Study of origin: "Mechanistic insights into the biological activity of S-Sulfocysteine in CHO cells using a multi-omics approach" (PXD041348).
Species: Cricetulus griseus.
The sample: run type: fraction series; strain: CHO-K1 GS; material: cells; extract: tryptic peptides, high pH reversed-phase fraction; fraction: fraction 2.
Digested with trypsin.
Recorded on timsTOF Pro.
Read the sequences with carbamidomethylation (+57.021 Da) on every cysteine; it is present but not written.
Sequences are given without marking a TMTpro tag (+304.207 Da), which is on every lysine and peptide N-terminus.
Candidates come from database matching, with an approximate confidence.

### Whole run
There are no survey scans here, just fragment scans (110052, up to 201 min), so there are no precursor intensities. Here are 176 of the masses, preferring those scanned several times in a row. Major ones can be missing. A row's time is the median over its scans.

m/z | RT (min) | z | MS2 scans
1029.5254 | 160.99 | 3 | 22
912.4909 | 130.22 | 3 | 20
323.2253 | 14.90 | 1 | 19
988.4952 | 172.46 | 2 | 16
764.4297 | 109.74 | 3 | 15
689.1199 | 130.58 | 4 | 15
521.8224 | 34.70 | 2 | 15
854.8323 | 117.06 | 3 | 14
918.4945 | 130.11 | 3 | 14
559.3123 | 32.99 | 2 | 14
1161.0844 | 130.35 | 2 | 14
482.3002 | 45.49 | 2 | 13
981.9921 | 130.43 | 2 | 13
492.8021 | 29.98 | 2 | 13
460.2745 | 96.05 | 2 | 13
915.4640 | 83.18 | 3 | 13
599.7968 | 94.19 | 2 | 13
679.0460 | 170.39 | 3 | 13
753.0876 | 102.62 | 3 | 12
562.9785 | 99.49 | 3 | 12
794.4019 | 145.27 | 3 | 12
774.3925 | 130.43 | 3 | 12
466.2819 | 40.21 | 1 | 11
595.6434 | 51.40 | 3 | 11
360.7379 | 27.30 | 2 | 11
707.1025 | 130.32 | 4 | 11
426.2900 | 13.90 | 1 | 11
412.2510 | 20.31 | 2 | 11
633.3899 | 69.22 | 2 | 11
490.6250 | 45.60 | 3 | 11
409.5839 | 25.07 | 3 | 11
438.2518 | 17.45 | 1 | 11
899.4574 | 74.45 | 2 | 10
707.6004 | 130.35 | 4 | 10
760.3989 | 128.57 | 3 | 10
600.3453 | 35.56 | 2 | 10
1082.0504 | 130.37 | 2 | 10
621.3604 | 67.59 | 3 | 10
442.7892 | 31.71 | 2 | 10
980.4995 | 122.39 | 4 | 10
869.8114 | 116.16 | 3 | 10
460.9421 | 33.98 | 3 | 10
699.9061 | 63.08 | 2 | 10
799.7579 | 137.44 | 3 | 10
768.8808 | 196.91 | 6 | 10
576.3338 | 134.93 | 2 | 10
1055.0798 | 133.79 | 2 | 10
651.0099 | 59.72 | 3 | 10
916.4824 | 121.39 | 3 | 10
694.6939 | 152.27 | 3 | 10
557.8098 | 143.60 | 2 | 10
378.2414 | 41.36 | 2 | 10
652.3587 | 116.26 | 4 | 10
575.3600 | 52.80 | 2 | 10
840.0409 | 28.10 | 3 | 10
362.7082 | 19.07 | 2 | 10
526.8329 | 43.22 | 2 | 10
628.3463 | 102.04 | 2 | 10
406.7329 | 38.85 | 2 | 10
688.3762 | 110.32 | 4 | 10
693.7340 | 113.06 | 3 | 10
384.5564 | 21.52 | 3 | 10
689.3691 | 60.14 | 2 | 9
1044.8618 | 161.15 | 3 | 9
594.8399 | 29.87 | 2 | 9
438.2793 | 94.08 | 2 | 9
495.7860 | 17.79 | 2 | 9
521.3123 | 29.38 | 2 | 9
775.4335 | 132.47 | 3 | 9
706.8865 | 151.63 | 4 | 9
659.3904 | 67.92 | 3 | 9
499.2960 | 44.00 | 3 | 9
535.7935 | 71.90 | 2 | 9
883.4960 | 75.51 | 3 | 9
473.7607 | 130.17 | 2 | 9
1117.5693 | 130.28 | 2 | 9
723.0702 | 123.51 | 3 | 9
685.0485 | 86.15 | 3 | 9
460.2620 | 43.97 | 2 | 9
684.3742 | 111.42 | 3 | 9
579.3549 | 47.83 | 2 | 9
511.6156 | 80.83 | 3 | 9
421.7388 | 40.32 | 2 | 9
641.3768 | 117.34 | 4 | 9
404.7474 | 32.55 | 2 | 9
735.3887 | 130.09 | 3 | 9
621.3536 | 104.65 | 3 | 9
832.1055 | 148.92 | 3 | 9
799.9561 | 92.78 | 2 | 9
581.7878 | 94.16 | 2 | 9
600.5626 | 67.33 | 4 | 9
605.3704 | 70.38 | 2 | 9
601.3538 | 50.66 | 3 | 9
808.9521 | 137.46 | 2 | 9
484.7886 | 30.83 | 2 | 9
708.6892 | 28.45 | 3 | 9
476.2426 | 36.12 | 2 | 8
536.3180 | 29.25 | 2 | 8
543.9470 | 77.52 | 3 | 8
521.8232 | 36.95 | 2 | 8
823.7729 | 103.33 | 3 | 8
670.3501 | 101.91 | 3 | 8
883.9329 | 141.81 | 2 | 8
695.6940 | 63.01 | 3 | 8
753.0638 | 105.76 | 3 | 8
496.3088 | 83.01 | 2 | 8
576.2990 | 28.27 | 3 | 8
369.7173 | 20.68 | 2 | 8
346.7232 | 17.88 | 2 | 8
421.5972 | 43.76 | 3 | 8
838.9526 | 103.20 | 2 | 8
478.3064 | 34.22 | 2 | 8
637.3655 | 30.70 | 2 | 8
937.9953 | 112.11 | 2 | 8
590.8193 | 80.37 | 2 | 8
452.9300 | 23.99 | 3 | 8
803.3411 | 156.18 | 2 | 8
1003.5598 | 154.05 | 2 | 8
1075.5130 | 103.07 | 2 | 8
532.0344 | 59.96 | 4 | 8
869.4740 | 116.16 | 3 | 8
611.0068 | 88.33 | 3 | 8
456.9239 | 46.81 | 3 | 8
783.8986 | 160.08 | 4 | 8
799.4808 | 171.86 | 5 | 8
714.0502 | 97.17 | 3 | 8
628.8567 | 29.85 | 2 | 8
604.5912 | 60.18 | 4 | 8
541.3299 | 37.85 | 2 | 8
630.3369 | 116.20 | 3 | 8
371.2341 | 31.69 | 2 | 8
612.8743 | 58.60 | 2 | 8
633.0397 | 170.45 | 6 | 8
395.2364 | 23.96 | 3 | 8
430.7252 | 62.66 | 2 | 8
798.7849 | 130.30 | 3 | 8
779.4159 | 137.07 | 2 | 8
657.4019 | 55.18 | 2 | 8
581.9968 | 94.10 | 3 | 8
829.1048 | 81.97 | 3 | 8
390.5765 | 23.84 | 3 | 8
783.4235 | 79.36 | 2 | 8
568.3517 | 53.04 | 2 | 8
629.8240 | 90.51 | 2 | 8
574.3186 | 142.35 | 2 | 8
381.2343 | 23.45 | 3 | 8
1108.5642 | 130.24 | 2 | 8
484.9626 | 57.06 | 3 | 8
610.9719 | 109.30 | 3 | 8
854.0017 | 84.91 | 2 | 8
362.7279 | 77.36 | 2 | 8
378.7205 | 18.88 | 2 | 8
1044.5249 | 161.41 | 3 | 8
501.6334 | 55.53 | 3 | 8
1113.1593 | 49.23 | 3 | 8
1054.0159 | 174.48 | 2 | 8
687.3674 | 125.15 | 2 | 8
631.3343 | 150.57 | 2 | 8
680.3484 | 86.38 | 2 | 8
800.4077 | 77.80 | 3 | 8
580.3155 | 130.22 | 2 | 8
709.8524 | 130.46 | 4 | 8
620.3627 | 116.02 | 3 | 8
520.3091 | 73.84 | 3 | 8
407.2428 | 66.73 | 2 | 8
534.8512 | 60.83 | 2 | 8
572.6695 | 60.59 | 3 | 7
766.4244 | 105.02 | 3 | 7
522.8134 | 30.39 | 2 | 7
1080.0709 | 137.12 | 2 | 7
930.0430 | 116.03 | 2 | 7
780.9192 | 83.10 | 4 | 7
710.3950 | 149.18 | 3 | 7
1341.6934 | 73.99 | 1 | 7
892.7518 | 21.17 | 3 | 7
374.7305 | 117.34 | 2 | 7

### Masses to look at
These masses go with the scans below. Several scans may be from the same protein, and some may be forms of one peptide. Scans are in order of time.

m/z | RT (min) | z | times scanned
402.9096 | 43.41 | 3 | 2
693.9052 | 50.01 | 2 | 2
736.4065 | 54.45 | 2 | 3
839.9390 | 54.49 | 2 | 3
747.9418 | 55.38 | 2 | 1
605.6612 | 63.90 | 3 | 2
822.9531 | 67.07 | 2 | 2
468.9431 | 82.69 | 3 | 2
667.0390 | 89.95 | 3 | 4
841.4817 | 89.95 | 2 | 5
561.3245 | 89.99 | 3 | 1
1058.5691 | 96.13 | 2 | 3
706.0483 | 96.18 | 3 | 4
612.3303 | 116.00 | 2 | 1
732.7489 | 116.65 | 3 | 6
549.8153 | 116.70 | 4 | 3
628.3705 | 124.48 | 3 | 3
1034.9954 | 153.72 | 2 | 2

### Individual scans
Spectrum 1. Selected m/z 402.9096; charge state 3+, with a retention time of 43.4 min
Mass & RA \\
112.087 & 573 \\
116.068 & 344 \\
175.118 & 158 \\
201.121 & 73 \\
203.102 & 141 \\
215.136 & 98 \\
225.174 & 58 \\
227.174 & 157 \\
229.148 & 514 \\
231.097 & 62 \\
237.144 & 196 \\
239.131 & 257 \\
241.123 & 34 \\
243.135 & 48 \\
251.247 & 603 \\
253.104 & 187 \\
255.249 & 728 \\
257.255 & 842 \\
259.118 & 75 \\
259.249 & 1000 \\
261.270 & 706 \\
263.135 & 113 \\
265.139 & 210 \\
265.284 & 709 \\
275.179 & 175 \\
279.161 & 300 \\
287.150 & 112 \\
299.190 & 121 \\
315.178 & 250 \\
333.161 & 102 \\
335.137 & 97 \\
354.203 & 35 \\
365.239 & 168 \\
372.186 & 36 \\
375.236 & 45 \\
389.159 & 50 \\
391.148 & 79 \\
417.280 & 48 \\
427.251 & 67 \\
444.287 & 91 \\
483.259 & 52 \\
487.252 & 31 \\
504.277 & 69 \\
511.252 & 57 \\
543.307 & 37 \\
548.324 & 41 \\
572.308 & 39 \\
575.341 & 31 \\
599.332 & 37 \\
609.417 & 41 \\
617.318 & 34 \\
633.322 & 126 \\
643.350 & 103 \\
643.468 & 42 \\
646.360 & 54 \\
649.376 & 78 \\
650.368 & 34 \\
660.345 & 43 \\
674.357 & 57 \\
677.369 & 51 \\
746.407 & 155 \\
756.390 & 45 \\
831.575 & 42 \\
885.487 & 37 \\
Top candidate: RLEEVTR (prob. 0.85) / other (prob. 0.15)
Matched peaks:
y1	175.118
y3	375.236
y4	504.277
y5	633.322
y6	746.407
y4-NH3	487.252
immonium R-NH3	112.087

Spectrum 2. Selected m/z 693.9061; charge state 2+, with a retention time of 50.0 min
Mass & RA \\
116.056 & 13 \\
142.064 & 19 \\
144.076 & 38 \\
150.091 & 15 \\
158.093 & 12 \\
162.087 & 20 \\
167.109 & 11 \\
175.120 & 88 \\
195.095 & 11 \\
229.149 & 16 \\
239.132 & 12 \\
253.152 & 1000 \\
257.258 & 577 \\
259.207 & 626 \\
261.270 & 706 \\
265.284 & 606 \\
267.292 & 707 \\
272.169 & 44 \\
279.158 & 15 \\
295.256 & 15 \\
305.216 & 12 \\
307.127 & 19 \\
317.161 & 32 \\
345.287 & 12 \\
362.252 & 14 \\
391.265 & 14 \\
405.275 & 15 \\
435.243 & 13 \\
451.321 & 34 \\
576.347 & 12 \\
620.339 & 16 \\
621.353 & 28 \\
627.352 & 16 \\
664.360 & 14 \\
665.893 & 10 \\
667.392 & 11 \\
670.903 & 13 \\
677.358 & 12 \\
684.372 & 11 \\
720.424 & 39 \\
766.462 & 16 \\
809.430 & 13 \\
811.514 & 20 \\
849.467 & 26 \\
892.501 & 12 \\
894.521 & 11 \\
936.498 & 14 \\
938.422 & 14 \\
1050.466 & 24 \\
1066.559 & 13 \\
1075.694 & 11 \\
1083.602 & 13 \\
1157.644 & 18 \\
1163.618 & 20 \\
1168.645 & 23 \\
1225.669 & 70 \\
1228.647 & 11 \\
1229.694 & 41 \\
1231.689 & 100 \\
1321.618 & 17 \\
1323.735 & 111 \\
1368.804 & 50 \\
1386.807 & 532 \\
Top candidate: TSQVESK (prob. 0.70) / other (prob. 0.30)
Matched peaks:
y1	451.321
y3	667.392
y4	766.462
y5	894.521
b3	621.353
b4	720.424
b5	849.467
b6	936.498
precursor	1386.807
cleaved tag	305.216

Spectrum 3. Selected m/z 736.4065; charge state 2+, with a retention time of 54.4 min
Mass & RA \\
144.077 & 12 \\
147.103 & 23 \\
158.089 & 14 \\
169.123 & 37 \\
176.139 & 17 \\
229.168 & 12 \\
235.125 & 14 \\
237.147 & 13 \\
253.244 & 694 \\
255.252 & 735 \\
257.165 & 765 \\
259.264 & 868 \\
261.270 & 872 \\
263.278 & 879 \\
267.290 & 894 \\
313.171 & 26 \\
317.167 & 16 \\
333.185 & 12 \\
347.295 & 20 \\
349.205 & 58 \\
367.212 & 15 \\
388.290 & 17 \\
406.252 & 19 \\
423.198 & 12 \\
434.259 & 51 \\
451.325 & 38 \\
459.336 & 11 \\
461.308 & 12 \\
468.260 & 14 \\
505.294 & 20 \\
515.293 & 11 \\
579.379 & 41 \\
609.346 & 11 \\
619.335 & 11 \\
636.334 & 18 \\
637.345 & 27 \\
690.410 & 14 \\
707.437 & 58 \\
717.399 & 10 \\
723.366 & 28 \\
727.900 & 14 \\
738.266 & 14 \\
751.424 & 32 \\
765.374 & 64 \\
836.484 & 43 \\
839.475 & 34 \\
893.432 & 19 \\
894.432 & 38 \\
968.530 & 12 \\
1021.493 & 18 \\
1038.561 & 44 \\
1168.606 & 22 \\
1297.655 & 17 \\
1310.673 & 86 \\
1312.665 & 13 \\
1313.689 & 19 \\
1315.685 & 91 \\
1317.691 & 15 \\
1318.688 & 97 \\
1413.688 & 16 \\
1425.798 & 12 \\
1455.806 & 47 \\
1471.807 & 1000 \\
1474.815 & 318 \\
Top candidate: EAMEQQK (prob. 0.70) / other (prob. 0.30)
Matched peaks:
y1	451.325
y2	579.379
y3	707.437
y4	836.484
y6	1038.561
b1	434.259
b2	505.294
b3	636.334
b4	765.374
b5	893.432
b6	1021.493
y3-NH3	690.410
precursor-NH3^2+	727.900
precursor	1471.807

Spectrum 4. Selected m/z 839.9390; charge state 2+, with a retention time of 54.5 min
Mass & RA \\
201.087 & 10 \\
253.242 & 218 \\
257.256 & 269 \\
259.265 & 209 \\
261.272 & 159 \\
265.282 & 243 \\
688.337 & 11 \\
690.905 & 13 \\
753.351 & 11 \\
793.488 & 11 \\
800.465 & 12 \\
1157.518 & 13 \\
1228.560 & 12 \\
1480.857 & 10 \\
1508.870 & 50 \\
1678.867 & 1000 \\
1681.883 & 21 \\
Top candidate: SAECQNYAK (prob. 0.65) / other (prob. 0.35)
Matched peaks:
b7	1157.518
b8	1228.560
precursor	1678.867

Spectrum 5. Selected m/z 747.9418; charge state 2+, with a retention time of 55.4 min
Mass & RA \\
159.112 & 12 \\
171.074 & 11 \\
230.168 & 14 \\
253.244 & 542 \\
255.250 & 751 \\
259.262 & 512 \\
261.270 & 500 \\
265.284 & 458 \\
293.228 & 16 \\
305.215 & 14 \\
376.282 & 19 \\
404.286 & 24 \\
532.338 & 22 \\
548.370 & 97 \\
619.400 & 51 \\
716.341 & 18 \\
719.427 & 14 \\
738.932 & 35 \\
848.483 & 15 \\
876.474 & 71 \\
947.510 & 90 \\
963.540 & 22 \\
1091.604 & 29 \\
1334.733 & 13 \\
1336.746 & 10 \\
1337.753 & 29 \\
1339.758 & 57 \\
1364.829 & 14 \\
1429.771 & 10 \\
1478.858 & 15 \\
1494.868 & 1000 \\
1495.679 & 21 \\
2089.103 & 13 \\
Top candidate: VQSQEAPK (prob. 0.45) / other (prob. 0.55)
Matched peaks:
y2	548.370
y3	619.400
y6	963.540
y7	1091.604
b1	404.286
b2	532.338
b5	876.474
b6	947.510
a1	376.282
a5	848.483
precursor-H2O^2+	738.932
precursor	1494.868
cleaved tag	305.215

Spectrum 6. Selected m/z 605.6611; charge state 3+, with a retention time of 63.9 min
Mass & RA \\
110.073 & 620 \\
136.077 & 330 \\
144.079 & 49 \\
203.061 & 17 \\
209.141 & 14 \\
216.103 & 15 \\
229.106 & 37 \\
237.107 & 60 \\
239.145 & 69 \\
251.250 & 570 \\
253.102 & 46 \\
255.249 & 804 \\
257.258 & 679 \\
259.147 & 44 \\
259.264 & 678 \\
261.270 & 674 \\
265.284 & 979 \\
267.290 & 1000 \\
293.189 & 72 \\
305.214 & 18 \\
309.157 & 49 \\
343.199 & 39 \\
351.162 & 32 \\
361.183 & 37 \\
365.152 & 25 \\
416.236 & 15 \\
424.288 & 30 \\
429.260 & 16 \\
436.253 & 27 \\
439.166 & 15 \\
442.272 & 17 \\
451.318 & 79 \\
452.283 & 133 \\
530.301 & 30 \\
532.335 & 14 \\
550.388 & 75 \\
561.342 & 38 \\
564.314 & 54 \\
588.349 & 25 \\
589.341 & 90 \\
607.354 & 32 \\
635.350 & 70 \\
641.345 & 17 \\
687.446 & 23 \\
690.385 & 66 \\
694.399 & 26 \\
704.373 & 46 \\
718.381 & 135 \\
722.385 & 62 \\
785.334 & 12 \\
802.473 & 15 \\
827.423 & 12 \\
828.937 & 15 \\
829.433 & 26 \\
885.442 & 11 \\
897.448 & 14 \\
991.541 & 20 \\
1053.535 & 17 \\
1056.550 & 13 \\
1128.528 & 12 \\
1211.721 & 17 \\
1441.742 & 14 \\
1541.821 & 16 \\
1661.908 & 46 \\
Top candidate: MQASYQDHVK (prob. 0.99)
Matched peaks:
y1	451.318
y2	550.388
y3	687.446
y4	802.473
b1	436.253
b2	564.314
b3	635.350
b4	722.385
b5	885.442
b7	1128.528
b4-H2O	704.373
a3	607.354
immonium H	110.073
immonium Y	136.077
cleaved tag	305.214

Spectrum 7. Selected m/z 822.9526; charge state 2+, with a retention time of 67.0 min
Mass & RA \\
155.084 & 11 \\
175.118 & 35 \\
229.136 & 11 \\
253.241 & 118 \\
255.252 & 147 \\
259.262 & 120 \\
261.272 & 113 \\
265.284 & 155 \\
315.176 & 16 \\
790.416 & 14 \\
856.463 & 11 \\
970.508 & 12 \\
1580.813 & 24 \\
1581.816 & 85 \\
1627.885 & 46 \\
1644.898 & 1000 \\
Top candidate: QLENGPNTQLAR (prob. 0.90)
Matched peaks:
y1	175.118
y8	856.463
y9	970.508
precursor	1644.898

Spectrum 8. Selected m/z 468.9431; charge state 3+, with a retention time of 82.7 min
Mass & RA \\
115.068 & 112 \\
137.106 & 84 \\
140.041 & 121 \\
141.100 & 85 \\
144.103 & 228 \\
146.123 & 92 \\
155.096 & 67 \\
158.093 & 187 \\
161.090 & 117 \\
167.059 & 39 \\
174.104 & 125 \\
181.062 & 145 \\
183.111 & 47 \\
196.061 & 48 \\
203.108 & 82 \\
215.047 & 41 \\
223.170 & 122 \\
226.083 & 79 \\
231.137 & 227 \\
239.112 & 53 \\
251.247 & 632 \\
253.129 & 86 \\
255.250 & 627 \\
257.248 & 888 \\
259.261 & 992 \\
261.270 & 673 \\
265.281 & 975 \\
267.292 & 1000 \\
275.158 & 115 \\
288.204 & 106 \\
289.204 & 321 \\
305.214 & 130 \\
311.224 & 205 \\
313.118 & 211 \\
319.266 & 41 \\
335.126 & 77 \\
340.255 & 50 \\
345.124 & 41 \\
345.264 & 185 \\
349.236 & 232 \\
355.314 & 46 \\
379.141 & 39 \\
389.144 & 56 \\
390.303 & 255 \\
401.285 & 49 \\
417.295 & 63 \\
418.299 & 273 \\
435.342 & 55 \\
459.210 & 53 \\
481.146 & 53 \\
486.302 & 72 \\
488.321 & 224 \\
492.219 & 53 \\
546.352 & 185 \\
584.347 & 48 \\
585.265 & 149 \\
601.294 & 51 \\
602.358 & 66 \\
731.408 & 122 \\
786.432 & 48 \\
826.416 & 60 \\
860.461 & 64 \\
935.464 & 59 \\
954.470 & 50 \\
Top candidate: LQQENSILR (prob. 0.90)
Matched peaks:
y2	288.204
y3	401.285
y4	488.321
y5	602.358
y6	731.408
b1	418.299
b2	546.352
y1-NH3	158.093
y5-H2O	584.347
b4-NH3	786.432
a1	390.303
cleaved tag	305.214

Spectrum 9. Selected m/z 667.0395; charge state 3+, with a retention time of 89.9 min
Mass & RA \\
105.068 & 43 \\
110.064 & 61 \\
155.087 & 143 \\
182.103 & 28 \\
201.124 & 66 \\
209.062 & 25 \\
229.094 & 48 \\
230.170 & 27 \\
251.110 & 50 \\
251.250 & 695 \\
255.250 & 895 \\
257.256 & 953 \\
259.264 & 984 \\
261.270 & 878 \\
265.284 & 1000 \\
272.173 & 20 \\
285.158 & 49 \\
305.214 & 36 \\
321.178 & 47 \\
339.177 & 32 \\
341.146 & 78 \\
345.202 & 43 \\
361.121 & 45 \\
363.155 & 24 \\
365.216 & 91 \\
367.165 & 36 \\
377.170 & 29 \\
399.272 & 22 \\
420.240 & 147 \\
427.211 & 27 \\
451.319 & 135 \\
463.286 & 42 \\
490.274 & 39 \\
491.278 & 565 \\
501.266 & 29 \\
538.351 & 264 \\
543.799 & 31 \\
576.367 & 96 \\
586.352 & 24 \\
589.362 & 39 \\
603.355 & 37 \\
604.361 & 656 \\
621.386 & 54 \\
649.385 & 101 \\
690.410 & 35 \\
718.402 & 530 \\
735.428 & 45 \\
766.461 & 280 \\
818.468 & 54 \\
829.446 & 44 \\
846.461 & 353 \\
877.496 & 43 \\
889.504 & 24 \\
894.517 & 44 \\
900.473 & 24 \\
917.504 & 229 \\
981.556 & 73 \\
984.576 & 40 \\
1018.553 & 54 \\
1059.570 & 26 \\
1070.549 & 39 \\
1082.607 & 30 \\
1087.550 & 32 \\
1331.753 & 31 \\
Top candidate: DALNQATSQVESK (prob. 0.99)
Matched peaks:
y1	451.319
y2	538.351
y4	766.461
y5	894.517
y6	981.556
y7	1082.607
b1	420.240
b2	491.278
b3	604.361
b4	718.402
b5	846.461
b6	917.504
b7	1018.553
y3-H2O	649.385
y5-NH3	877.496
b3-H2O	586.352
b6-NH3	900.473
a2	463.286
a3	576.367
a4	690.410
a5	818.468
a6	889.504
cleaved tag	305.214

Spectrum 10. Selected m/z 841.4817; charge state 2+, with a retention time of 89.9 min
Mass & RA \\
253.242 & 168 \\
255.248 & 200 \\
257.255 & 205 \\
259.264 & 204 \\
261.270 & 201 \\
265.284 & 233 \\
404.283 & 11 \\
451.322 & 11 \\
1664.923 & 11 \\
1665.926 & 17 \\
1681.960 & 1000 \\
Top candidate: VGAAEEELQK (prob. 0.60) / other (prob. 0.40)
Matched peaks:
y1	451.322
b1	404.283
precursor	1681.960

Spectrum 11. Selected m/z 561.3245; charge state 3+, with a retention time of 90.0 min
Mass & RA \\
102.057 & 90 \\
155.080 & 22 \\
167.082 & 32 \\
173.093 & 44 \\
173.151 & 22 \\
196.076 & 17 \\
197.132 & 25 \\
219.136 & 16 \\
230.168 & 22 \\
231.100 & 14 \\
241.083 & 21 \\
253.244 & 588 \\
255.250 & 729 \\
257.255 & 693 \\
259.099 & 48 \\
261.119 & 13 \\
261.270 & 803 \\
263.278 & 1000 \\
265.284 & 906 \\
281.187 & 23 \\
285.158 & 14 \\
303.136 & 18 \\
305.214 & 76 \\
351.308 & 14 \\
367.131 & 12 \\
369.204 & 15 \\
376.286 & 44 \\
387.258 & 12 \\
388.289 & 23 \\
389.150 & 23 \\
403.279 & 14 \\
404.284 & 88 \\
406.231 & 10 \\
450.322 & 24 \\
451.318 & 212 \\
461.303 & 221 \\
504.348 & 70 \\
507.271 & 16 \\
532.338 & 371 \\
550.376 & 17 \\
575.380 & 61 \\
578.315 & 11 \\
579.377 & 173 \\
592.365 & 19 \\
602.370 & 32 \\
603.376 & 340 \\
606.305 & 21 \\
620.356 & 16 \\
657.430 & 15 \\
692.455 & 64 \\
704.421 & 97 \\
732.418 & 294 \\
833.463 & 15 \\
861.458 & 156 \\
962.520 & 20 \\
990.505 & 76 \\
Top candidate: VGAAEEELQK (prob. 0.99)
Matched peaks:
y1	451.318
y2	579.377
y3	692.455
b1	404.284
b2	461.303
b3	532.338
b4	603.376
b5	732.418
b6	861.458
b7	990.505
a1	376.286
a3	504.348
a4	575.380
a5	704.421
a6	833.463
cleaved tag	305.214

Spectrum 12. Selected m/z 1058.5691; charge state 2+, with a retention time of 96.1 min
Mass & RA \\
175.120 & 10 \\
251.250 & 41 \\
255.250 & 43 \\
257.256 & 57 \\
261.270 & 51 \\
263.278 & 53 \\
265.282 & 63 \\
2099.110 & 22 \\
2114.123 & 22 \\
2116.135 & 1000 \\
Top candidate: TLQEQLENGPNTQLAR (prob. 0.60) / other (prob. 0.40)
Matched peaks:
y1	175.120
precursor	2116.135

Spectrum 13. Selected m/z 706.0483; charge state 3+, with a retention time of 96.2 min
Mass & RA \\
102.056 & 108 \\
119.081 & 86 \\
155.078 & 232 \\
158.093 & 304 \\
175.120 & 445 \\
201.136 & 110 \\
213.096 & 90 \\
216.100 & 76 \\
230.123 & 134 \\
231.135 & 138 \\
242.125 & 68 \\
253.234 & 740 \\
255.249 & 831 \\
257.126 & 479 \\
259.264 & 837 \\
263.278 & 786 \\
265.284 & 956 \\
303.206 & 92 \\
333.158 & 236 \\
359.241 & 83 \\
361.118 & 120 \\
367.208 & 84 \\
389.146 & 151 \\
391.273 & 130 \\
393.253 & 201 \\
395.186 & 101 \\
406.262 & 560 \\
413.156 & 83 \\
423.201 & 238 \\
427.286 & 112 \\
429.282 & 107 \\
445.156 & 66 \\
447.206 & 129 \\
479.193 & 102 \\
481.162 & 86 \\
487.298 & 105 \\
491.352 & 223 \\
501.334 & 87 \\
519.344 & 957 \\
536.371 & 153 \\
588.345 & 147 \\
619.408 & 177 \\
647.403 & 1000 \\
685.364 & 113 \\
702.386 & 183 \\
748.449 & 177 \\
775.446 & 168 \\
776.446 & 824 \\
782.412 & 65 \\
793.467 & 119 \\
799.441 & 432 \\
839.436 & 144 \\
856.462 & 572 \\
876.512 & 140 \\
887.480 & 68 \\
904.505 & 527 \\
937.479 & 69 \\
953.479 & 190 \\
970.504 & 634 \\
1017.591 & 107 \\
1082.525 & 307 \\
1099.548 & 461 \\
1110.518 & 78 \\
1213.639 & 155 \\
Relative to scan 7, the neutral mass is about 471.23 Da heavier. Shared peaks include that scan's y1, y8 and y9.
Top candidate: TLQEQLENGPNTQLAR (prob. 0.99)
Matched peaks:
y1	175.120
y3	359.241
y4	487.298
y5	588.345
y6	702.386
y7	799.441
y8	856.462
y9	970.504
y10	1099.548
b1	406.262
b2	519.344
b3	647.403
b4	776.446
b5	904.505
b6	1017.591
y1-NH3	158.093
y6-NH3	685.364
y7-NH3	782.412
y8-NH3	839.436
y9-NH3	953.479
y10-NH3	1082.525
b2-H2O	501.334
b5-NH3	887.480
a2	491.352
a3	619.408
a4	748.449
a5	876.512
immonium E	102.056

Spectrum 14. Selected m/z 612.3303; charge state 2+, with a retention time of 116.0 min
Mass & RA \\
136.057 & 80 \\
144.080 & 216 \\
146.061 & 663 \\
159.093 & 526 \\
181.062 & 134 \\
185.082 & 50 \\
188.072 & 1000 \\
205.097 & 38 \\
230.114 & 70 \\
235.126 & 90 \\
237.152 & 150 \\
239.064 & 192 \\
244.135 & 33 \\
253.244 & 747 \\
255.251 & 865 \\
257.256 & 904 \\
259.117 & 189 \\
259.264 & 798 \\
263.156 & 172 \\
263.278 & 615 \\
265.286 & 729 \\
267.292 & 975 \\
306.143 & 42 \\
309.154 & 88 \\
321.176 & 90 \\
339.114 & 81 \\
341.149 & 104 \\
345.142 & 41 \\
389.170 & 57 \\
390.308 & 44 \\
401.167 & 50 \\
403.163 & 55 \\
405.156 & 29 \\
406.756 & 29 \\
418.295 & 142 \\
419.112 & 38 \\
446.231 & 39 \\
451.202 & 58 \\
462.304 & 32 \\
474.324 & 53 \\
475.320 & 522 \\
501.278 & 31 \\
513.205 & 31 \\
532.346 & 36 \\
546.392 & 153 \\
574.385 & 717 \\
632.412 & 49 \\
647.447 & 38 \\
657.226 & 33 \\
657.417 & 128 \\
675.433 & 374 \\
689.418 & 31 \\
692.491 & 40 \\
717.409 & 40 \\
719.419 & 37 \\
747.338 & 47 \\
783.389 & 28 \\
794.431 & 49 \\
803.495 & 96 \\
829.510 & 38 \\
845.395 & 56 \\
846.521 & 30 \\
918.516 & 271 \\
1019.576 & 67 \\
Top candidate: IGVTQDTW (prob. 0.99)
Matched peaks:
y1	205.097
y2	306.143
b1	418.295
b2	475.320
b3	574.385
b4	675.433
b5	803.495
b6	918.516
b7	1019.576
y3-H2O	403.163
b4-H2O	657.417
a1	390.308
a3	546.392
immonium W	159.093

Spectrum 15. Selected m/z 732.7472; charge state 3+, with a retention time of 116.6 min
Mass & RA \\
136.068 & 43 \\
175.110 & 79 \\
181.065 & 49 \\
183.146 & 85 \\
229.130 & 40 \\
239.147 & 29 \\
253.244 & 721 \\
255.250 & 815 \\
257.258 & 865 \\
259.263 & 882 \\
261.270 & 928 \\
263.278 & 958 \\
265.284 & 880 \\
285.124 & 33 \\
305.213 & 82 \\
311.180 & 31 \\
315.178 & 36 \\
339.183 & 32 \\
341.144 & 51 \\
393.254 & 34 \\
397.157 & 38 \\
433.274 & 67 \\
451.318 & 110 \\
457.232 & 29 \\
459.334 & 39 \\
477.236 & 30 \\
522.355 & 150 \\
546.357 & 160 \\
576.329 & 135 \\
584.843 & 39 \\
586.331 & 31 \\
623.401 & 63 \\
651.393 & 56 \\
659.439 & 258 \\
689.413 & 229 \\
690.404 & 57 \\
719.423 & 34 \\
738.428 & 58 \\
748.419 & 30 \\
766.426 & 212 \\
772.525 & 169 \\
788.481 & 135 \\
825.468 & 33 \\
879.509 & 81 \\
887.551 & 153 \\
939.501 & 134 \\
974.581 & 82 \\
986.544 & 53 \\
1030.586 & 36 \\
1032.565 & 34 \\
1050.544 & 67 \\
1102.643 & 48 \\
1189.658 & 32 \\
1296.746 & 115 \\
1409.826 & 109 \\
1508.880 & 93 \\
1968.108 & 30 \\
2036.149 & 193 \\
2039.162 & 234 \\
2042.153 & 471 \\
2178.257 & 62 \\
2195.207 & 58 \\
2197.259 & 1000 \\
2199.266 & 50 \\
Top candidate: QLLLDSQSQLDEAK (prob. 0.90)
Matched peaks:
y1	451.318
y2	522.355
y3	651.393
y4	766.426
y5	879.509
b1	433.274
b2	546.357
b3	659.439
b4	772.525
b5	887.551
b6	974.581
b7	1102.643
y4-H2O	748.419
cleaved tag	305.213
Probably co-isolated: GVDIVM[+15.9949]DPLGGSDTAK/3 at m/z 733.73, with b3 576.329, y3 623.401, b4 689.413, y4 738.428, b5 788.481, y5 825.468, y7 939.501, b7 1050.544

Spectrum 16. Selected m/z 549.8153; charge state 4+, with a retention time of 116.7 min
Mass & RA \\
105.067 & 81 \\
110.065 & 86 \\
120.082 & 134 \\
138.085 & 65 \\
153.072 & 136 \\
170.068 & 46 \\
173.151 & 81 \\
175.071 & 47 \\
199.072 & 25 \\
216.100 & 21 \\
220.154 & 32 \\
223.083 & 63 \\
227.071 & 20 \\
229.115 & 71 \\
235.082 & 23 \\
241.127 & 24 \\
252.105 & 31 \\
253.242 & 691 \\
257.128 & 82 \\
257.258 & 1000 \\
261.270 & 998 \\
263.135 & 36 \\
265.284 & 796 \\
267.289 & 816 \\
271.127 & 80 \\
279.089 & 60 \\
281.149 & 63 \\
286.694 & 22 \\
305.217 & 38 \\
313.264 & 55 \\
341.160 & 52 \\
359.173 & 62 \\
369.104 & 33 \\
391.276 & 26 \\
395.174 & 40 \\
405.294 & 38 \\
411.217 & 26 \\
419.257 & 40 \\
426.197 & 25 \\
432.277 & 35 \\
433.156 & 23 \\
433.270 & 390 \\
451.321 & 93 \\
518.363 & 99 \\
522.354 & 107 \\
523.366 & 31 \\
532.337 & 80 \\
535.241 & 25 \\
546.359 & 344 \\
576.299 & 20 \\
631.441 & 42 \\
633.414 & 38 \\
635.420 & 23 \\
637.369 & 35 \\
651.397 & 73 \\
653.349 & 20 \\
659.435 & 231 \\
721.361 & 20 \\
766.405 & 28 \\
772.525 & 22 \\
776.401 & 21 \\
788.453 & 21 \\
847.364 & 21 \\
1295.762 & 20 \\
The same neutral mass as scan 15, in a different charge state and at about the same time. The peaks in common include that scan's b1, b2, b3, b4, y1, y2 and y3.
Top candidate: QLLLDSQSQLDEAK (prob. 0.99)
Matched peaks:
y1	451.321
y2	522.354
y3	651.397
b1	433.270
b2	546.359
b3	659.435
b4	772.525
a2	518.363
a3	631.441

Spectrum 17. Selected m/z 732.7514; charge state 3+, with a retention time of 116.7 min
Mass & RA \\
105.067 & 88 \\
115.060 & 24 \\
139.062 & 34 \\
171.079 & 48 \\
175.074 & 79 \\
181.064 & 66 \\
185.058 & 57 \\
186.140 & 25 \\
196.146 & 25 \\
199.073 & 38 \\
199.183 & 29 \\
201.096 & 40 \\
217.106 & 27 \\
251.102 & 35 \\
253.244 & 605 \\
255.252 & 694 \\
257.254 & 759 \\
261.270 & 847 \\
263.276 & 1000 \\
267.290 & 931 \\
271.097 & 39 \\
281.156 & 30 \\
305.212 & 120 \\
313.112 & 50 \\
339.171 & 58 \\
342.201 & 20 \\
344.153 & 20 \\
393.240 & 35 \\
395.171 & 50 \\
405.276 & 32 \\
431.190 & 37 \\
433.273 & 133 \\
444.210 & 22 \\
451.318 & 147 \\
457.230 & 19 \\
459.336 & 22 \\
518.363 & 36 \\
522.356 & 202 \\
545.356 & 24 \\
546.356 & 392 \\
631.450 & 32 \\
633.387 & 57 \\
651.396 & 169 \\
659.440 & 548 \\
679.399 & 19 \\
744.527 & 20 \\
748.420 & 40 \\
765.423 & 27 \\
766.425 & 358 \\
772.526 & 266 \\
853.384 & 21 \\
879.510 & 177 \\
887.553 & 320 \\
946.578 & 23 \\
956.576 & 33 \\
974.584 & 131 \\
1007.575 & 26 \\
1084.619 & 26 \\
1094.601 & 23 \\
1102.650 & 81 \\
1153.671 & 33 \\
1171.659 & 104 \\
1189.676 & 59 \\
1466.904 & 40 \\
The same neutral mass as scan 16, at another charge and at about the same time. Recurring here: scan 16's b1, b2, b3, b4, y1, y2 and y3.
Top candidate: QLLLDSQSQLDEAK (prob. 0.99)
Matched peaks:
y1	451.318
y2	522.356
y3	651.396
y4	766.425
y5	879.510
y6	1007.575
y7	1094.601
b1	433.273
b2	546.356
b3	659.440
b4	772.526
b5	887.553
b6	974.584
b7	1102.650
b8	1189.676
y3-H2O	633.387
y4-H2O	748.420
b6-H2O	956.576
b8-H2O	1171.659
a1	405.276
a2	518.363
a3	631.450
a4	744.527
LLD internal	342.201
SQSQ internal	431.190
LDSQ internal	444.210
cleaved tag	305.212

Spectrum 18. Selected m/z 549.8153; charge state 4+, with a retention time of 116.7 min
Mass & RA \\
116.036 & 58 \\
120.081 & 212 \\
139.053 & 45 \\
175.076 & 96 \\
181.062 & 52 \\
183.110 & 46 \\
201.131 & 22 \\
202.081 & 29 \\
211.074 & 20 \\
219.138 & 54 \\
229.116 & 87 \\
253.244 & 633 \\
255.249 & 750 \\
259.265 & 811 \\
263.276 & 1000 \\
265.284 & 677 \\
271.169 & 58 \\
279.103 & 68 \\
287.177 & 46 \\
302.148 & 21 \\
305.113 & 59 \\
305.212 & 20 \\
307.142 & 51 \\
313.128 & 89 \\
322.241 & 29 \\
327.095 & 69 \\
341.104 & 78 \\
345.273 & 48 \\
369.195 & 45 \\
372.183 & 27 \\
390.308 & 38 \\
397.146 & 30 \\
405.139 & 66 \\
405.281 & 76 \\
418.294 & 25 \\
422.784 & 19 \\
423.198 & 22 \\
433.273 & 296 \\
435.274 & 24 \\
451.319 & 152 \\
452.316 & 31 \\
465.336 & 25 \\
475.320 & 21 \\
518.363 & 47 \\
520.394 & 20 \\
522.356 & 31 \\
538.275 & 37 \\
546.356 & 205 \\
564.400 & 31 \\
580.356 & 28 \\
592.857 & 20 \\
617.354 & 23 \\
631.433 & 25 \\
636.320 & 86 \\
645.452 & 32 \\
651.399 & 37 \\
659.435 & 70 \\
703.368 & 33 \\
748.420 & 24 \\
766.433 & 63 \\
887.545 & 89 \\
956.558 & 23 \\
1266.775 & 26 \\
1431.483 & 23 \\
The same precursor as scan 16 and at about the same time. The peaks in common include scan 16's b1, b2, b3, y1, y2 and y3.
Top candidate: QLLLDSQSQLDEAK (prob. 0.99)
Matched peaks:
y1	451.319
y2	522.356
y3	651.399
y4	766.433
b1	433.273
b2	546.356
b3	659.435
b5	887.545
y4-H2O	748.420
a1	405.281
a2	518.363
cleaved tag	305.212

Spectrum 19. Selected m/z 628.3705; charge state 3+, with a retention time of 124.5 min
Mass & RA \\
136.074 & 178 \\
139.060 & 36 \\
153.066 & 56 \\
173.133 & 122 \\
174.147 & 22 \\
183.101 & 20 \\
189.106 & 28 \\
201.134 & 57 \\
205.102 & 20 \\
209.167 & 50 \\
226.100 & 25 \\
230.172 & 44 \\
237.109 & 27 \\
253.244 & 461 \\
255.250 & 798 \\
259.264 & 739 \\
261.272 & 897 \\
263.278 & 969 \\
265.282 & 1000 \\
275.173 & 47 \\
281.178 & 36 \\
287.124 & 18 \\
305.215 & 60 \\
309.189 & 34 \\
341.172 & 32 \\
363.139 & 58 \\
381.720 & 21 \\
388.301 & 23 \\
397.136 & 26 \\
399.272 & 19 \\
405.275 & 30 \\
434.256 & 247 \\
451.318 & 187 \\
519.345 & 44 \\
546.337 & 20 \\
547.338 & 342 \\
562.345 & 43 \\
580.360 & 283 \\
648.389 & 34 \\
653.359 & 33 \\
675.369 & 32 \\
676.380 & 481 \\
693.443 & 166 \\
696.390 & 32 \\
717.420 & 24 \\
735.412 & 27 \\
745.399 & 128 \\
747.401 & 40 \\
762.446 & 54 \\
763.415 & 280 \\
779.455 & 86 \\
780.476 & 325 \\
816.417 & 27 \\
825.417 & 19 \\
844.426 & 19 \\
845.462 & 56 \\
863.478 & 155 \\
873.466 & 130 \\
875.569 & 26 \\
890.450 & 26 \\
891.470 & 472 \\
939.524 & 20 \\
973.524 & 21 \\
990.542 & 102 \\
Top candidate: ELESQVLSLEK (prob. 0.99)
Matched peaks:
y1	451.318
y2	580.360
y3	693.443
y4	780.476
b1	434.256
b2	547.338
b3	676.380
b4	763.415
b5	891.470
b6	990.542
y2-H2O	562.345
b4-H2O	745.399
b5-H2O	873.466
a2	519.345
a3	648.389
a5	863.478
cleaved tag	305.215

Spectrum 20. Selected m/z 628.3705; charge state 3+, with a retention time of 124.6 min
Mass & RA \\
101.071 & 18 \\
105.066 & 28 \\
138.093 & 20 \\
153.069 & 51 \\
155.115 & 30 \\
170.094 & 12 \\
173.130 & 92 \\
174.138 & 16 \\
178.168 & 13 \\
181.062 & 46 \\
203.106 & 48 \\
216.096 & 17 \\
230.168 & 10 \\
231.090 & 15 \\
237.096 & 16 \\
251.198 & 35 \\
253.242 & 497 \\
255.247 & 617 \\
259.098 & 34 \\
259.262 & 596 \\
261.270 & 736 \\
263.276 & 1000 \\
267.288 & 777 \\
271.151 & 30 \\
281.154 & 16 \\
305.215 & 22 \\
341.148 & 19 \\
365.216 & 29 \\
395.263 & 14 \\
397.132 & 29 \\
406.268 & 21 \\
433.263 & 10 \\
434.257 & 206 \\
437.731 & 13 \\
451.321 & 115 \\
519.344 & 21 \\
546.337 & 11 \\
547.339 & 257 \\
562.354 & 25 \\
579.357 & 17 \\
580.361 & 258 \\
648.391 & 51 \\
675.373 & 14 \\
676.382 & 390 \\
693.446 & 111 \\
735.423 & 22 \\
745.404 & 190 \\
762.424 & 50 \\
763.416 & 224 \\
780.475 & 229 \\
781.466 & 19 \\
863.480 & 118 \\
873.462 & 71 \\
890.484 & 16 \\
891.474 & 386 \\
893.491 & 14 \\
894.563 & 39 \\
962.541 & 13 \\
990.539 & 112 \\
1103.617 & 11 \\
The same precursor as scan 19 and at about the same time. The peaks in common include that scan's b3, b4, b5, b6, y1, y2, y3 and y4.
Top candidate: ELESQVLSLEK (prob. 0.99)
Matched peaks:
y1	451.321
y2	580.361
y3	693.446
y4	780.475
b1	434.257
b2	547.339
b3	676.382
b4	763.416
b5	891.474
b6	990.539
b7	1103.617
y2-H2O	562.354
b4-H2O	745.404
b5-H2O	873.462
a2	519.344
a3	648.391
a4	735.423
a5	863.480
a6	962.541
immonium Q	101.071
cleaved tag	305.215

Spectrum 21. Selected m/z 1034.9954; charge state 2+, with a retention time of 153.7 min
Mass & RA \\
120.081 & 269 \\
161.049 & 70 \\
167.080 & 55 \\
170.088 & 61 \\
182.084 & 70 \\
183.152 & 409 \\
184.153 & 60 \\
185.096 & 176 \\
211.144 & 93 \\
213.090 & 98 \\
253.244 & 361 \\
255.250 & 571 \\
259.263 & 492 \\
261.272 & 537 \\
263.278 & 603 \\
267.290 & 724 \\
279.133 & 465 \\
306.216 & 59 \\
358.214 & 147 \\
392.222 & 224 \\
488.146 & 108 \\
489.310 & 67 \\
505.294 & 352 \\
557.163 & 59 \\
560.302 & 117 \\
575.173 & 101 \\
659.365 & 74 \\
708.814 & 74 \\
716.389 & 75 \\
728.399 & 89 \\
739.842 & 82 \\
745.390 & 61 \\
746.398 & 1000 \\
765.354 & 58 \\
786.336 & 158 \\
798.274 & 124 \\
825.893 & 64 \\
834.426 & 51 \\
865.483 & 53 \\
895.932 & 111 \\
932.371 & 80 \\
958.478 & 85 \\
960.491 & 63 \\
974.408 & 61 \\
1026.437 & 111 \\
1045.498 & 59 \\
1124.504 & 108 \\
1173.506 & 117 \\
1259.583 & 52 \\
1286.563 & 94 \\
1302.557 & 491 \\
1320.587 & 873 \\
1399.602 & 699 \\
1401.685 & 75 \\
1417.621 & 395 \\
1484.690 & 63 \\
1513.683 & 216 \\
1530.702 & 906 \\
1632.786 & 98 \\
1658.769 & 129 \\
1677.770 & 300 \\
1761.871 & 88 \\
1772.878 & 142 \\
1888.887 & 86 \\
Top candidate: AEPGSPDCDSPLFLPY (prob. 0.99)
Matched peaks:
y2	279.133
b2	505.294
b4	659.365
b5	746.398
b7	958.478
b11	1417.621
b12	1530.702
b13	1677.770
b10-H2O	1302.557
b11-H2O	1399.602
PL internal	211.144
PLF internal	358.214
PDCD internal	488.146
PDCDS internal	575.173
immonium F	120.081

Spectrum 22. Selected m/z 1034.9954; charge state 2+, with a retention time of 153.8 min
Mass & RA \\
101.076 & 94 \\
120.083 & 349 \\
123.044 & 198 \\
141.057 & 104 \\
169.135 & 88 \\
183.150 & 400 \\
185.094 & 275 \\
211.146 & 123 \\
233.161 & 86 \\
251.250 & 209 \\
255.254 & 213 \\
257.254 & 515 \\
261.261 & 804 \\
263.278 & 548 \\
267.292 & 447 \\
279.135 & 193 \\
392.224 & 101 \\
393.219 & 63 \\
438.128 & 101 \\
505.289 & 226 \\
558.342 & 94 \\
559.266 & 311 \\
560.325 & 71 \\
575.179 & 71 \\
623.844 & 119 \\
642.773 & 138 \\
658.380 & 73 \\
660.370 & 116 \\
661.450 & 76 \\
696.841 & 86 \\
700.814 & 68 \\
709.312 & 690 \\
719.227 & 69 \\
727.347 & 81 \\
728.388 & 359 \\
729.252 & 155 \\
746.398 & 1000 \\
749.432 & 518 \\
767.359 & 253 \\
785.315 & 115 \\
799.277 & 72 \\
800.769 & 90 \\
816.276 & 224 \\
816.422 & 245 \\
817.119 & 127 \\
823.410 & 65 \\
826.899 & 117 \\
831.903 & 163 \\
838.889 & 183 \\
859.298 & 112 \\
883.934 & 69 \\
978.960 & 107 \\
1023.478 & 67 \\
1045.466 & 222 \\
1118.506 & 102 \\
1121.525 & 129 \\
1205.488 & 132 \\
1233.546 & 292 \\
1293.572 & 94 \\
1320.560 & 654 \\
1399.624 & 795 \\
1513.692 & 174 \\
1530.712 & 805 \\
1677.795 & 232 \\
Same precursor as scan 21 and at about the same time. Shared peaks include scan 21's b2, b5, b12, b13 and y2.
Top candidate: AEPGSPDCDSPLFLPY (prob. 0.99)
Matched peaks:
y2	279.135
y3	392.224
y6	749.432
b2	505.289
b5	746.398
b8	1118.506
b9	1233.546
b10	1320.560
b12	1530.712
b13	1677.795
b5-H2O	728.388
b11-H2O	1399.624
PDCDS internal	575.179
immonium F	120.083

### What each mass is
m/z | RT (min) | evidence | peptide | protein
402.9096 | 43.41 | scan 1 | RLEEVTR | Rrbp1
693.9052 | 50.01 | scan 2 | TSQVESK (uncertain) | Rrbp1, if the peptide is right
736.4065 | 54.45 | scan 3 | EAMEQQK (uncertain) | Rrbp1, if the peptide is right
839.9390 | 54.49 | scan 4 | SAECQNYAK (uncertain) | Rrbp1, if the peptide is right
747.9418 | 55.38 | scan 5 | VQSQEAPK (only a guess) | Rrbp1, if the peptide is right
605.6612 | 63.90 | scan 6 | MQASYQDHVK | Rrbp1
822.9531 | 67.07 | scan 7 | QLENGPNTQLAR | Rrbp1
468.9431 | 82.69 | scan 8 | LQQENSILR | Rrbp1
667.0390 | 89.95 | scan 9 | DALNQATSQVESK | Rrbp1
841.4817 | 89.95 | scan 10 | VGAAEEELQK (uncertain) | Rrbp1, if the peptide is right
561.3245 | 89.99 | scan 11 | VGAAEEELQK | Rrbp1
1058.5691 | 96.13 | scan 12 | TLQEQLENGPNTQLAR (uncertain) | Rrbp1, if the peptide is right
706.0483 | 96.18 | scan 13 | TLQEQLENGPNTQLAR | Rrbp1
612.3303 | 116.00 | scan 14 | IGVTQDTW | Rrbp1
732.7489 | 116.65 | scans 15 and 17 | QLLLDSQSQLDEAK | Rrbp1
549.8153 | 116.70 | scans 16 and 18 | QLLLDSQSQLDEAK | Rrbp1
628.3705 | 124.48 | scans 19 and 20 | ELESQVLSLEK | Rrbp1
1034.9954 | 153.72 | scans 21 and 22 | AEPGSPDCDSPLFLPY | Rrbp1

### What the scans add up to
- Scans 1, 6, 7, 8, 9, 11, 13, 14, 15, 16, 17, 18, 19, 20, 21 and 22: 11 peptides of Ribosome-binding protein 1 (Rrbp1, A0A9J7G634). These scans cover residues 757-772, 800-807, 884-893, 904-941, 1005-1011, 1110-1120, 1279-1288 and 1347-1360 of its 1526 residues. Scans 2, 3, 4, 5, 10 and 12 may belong here too.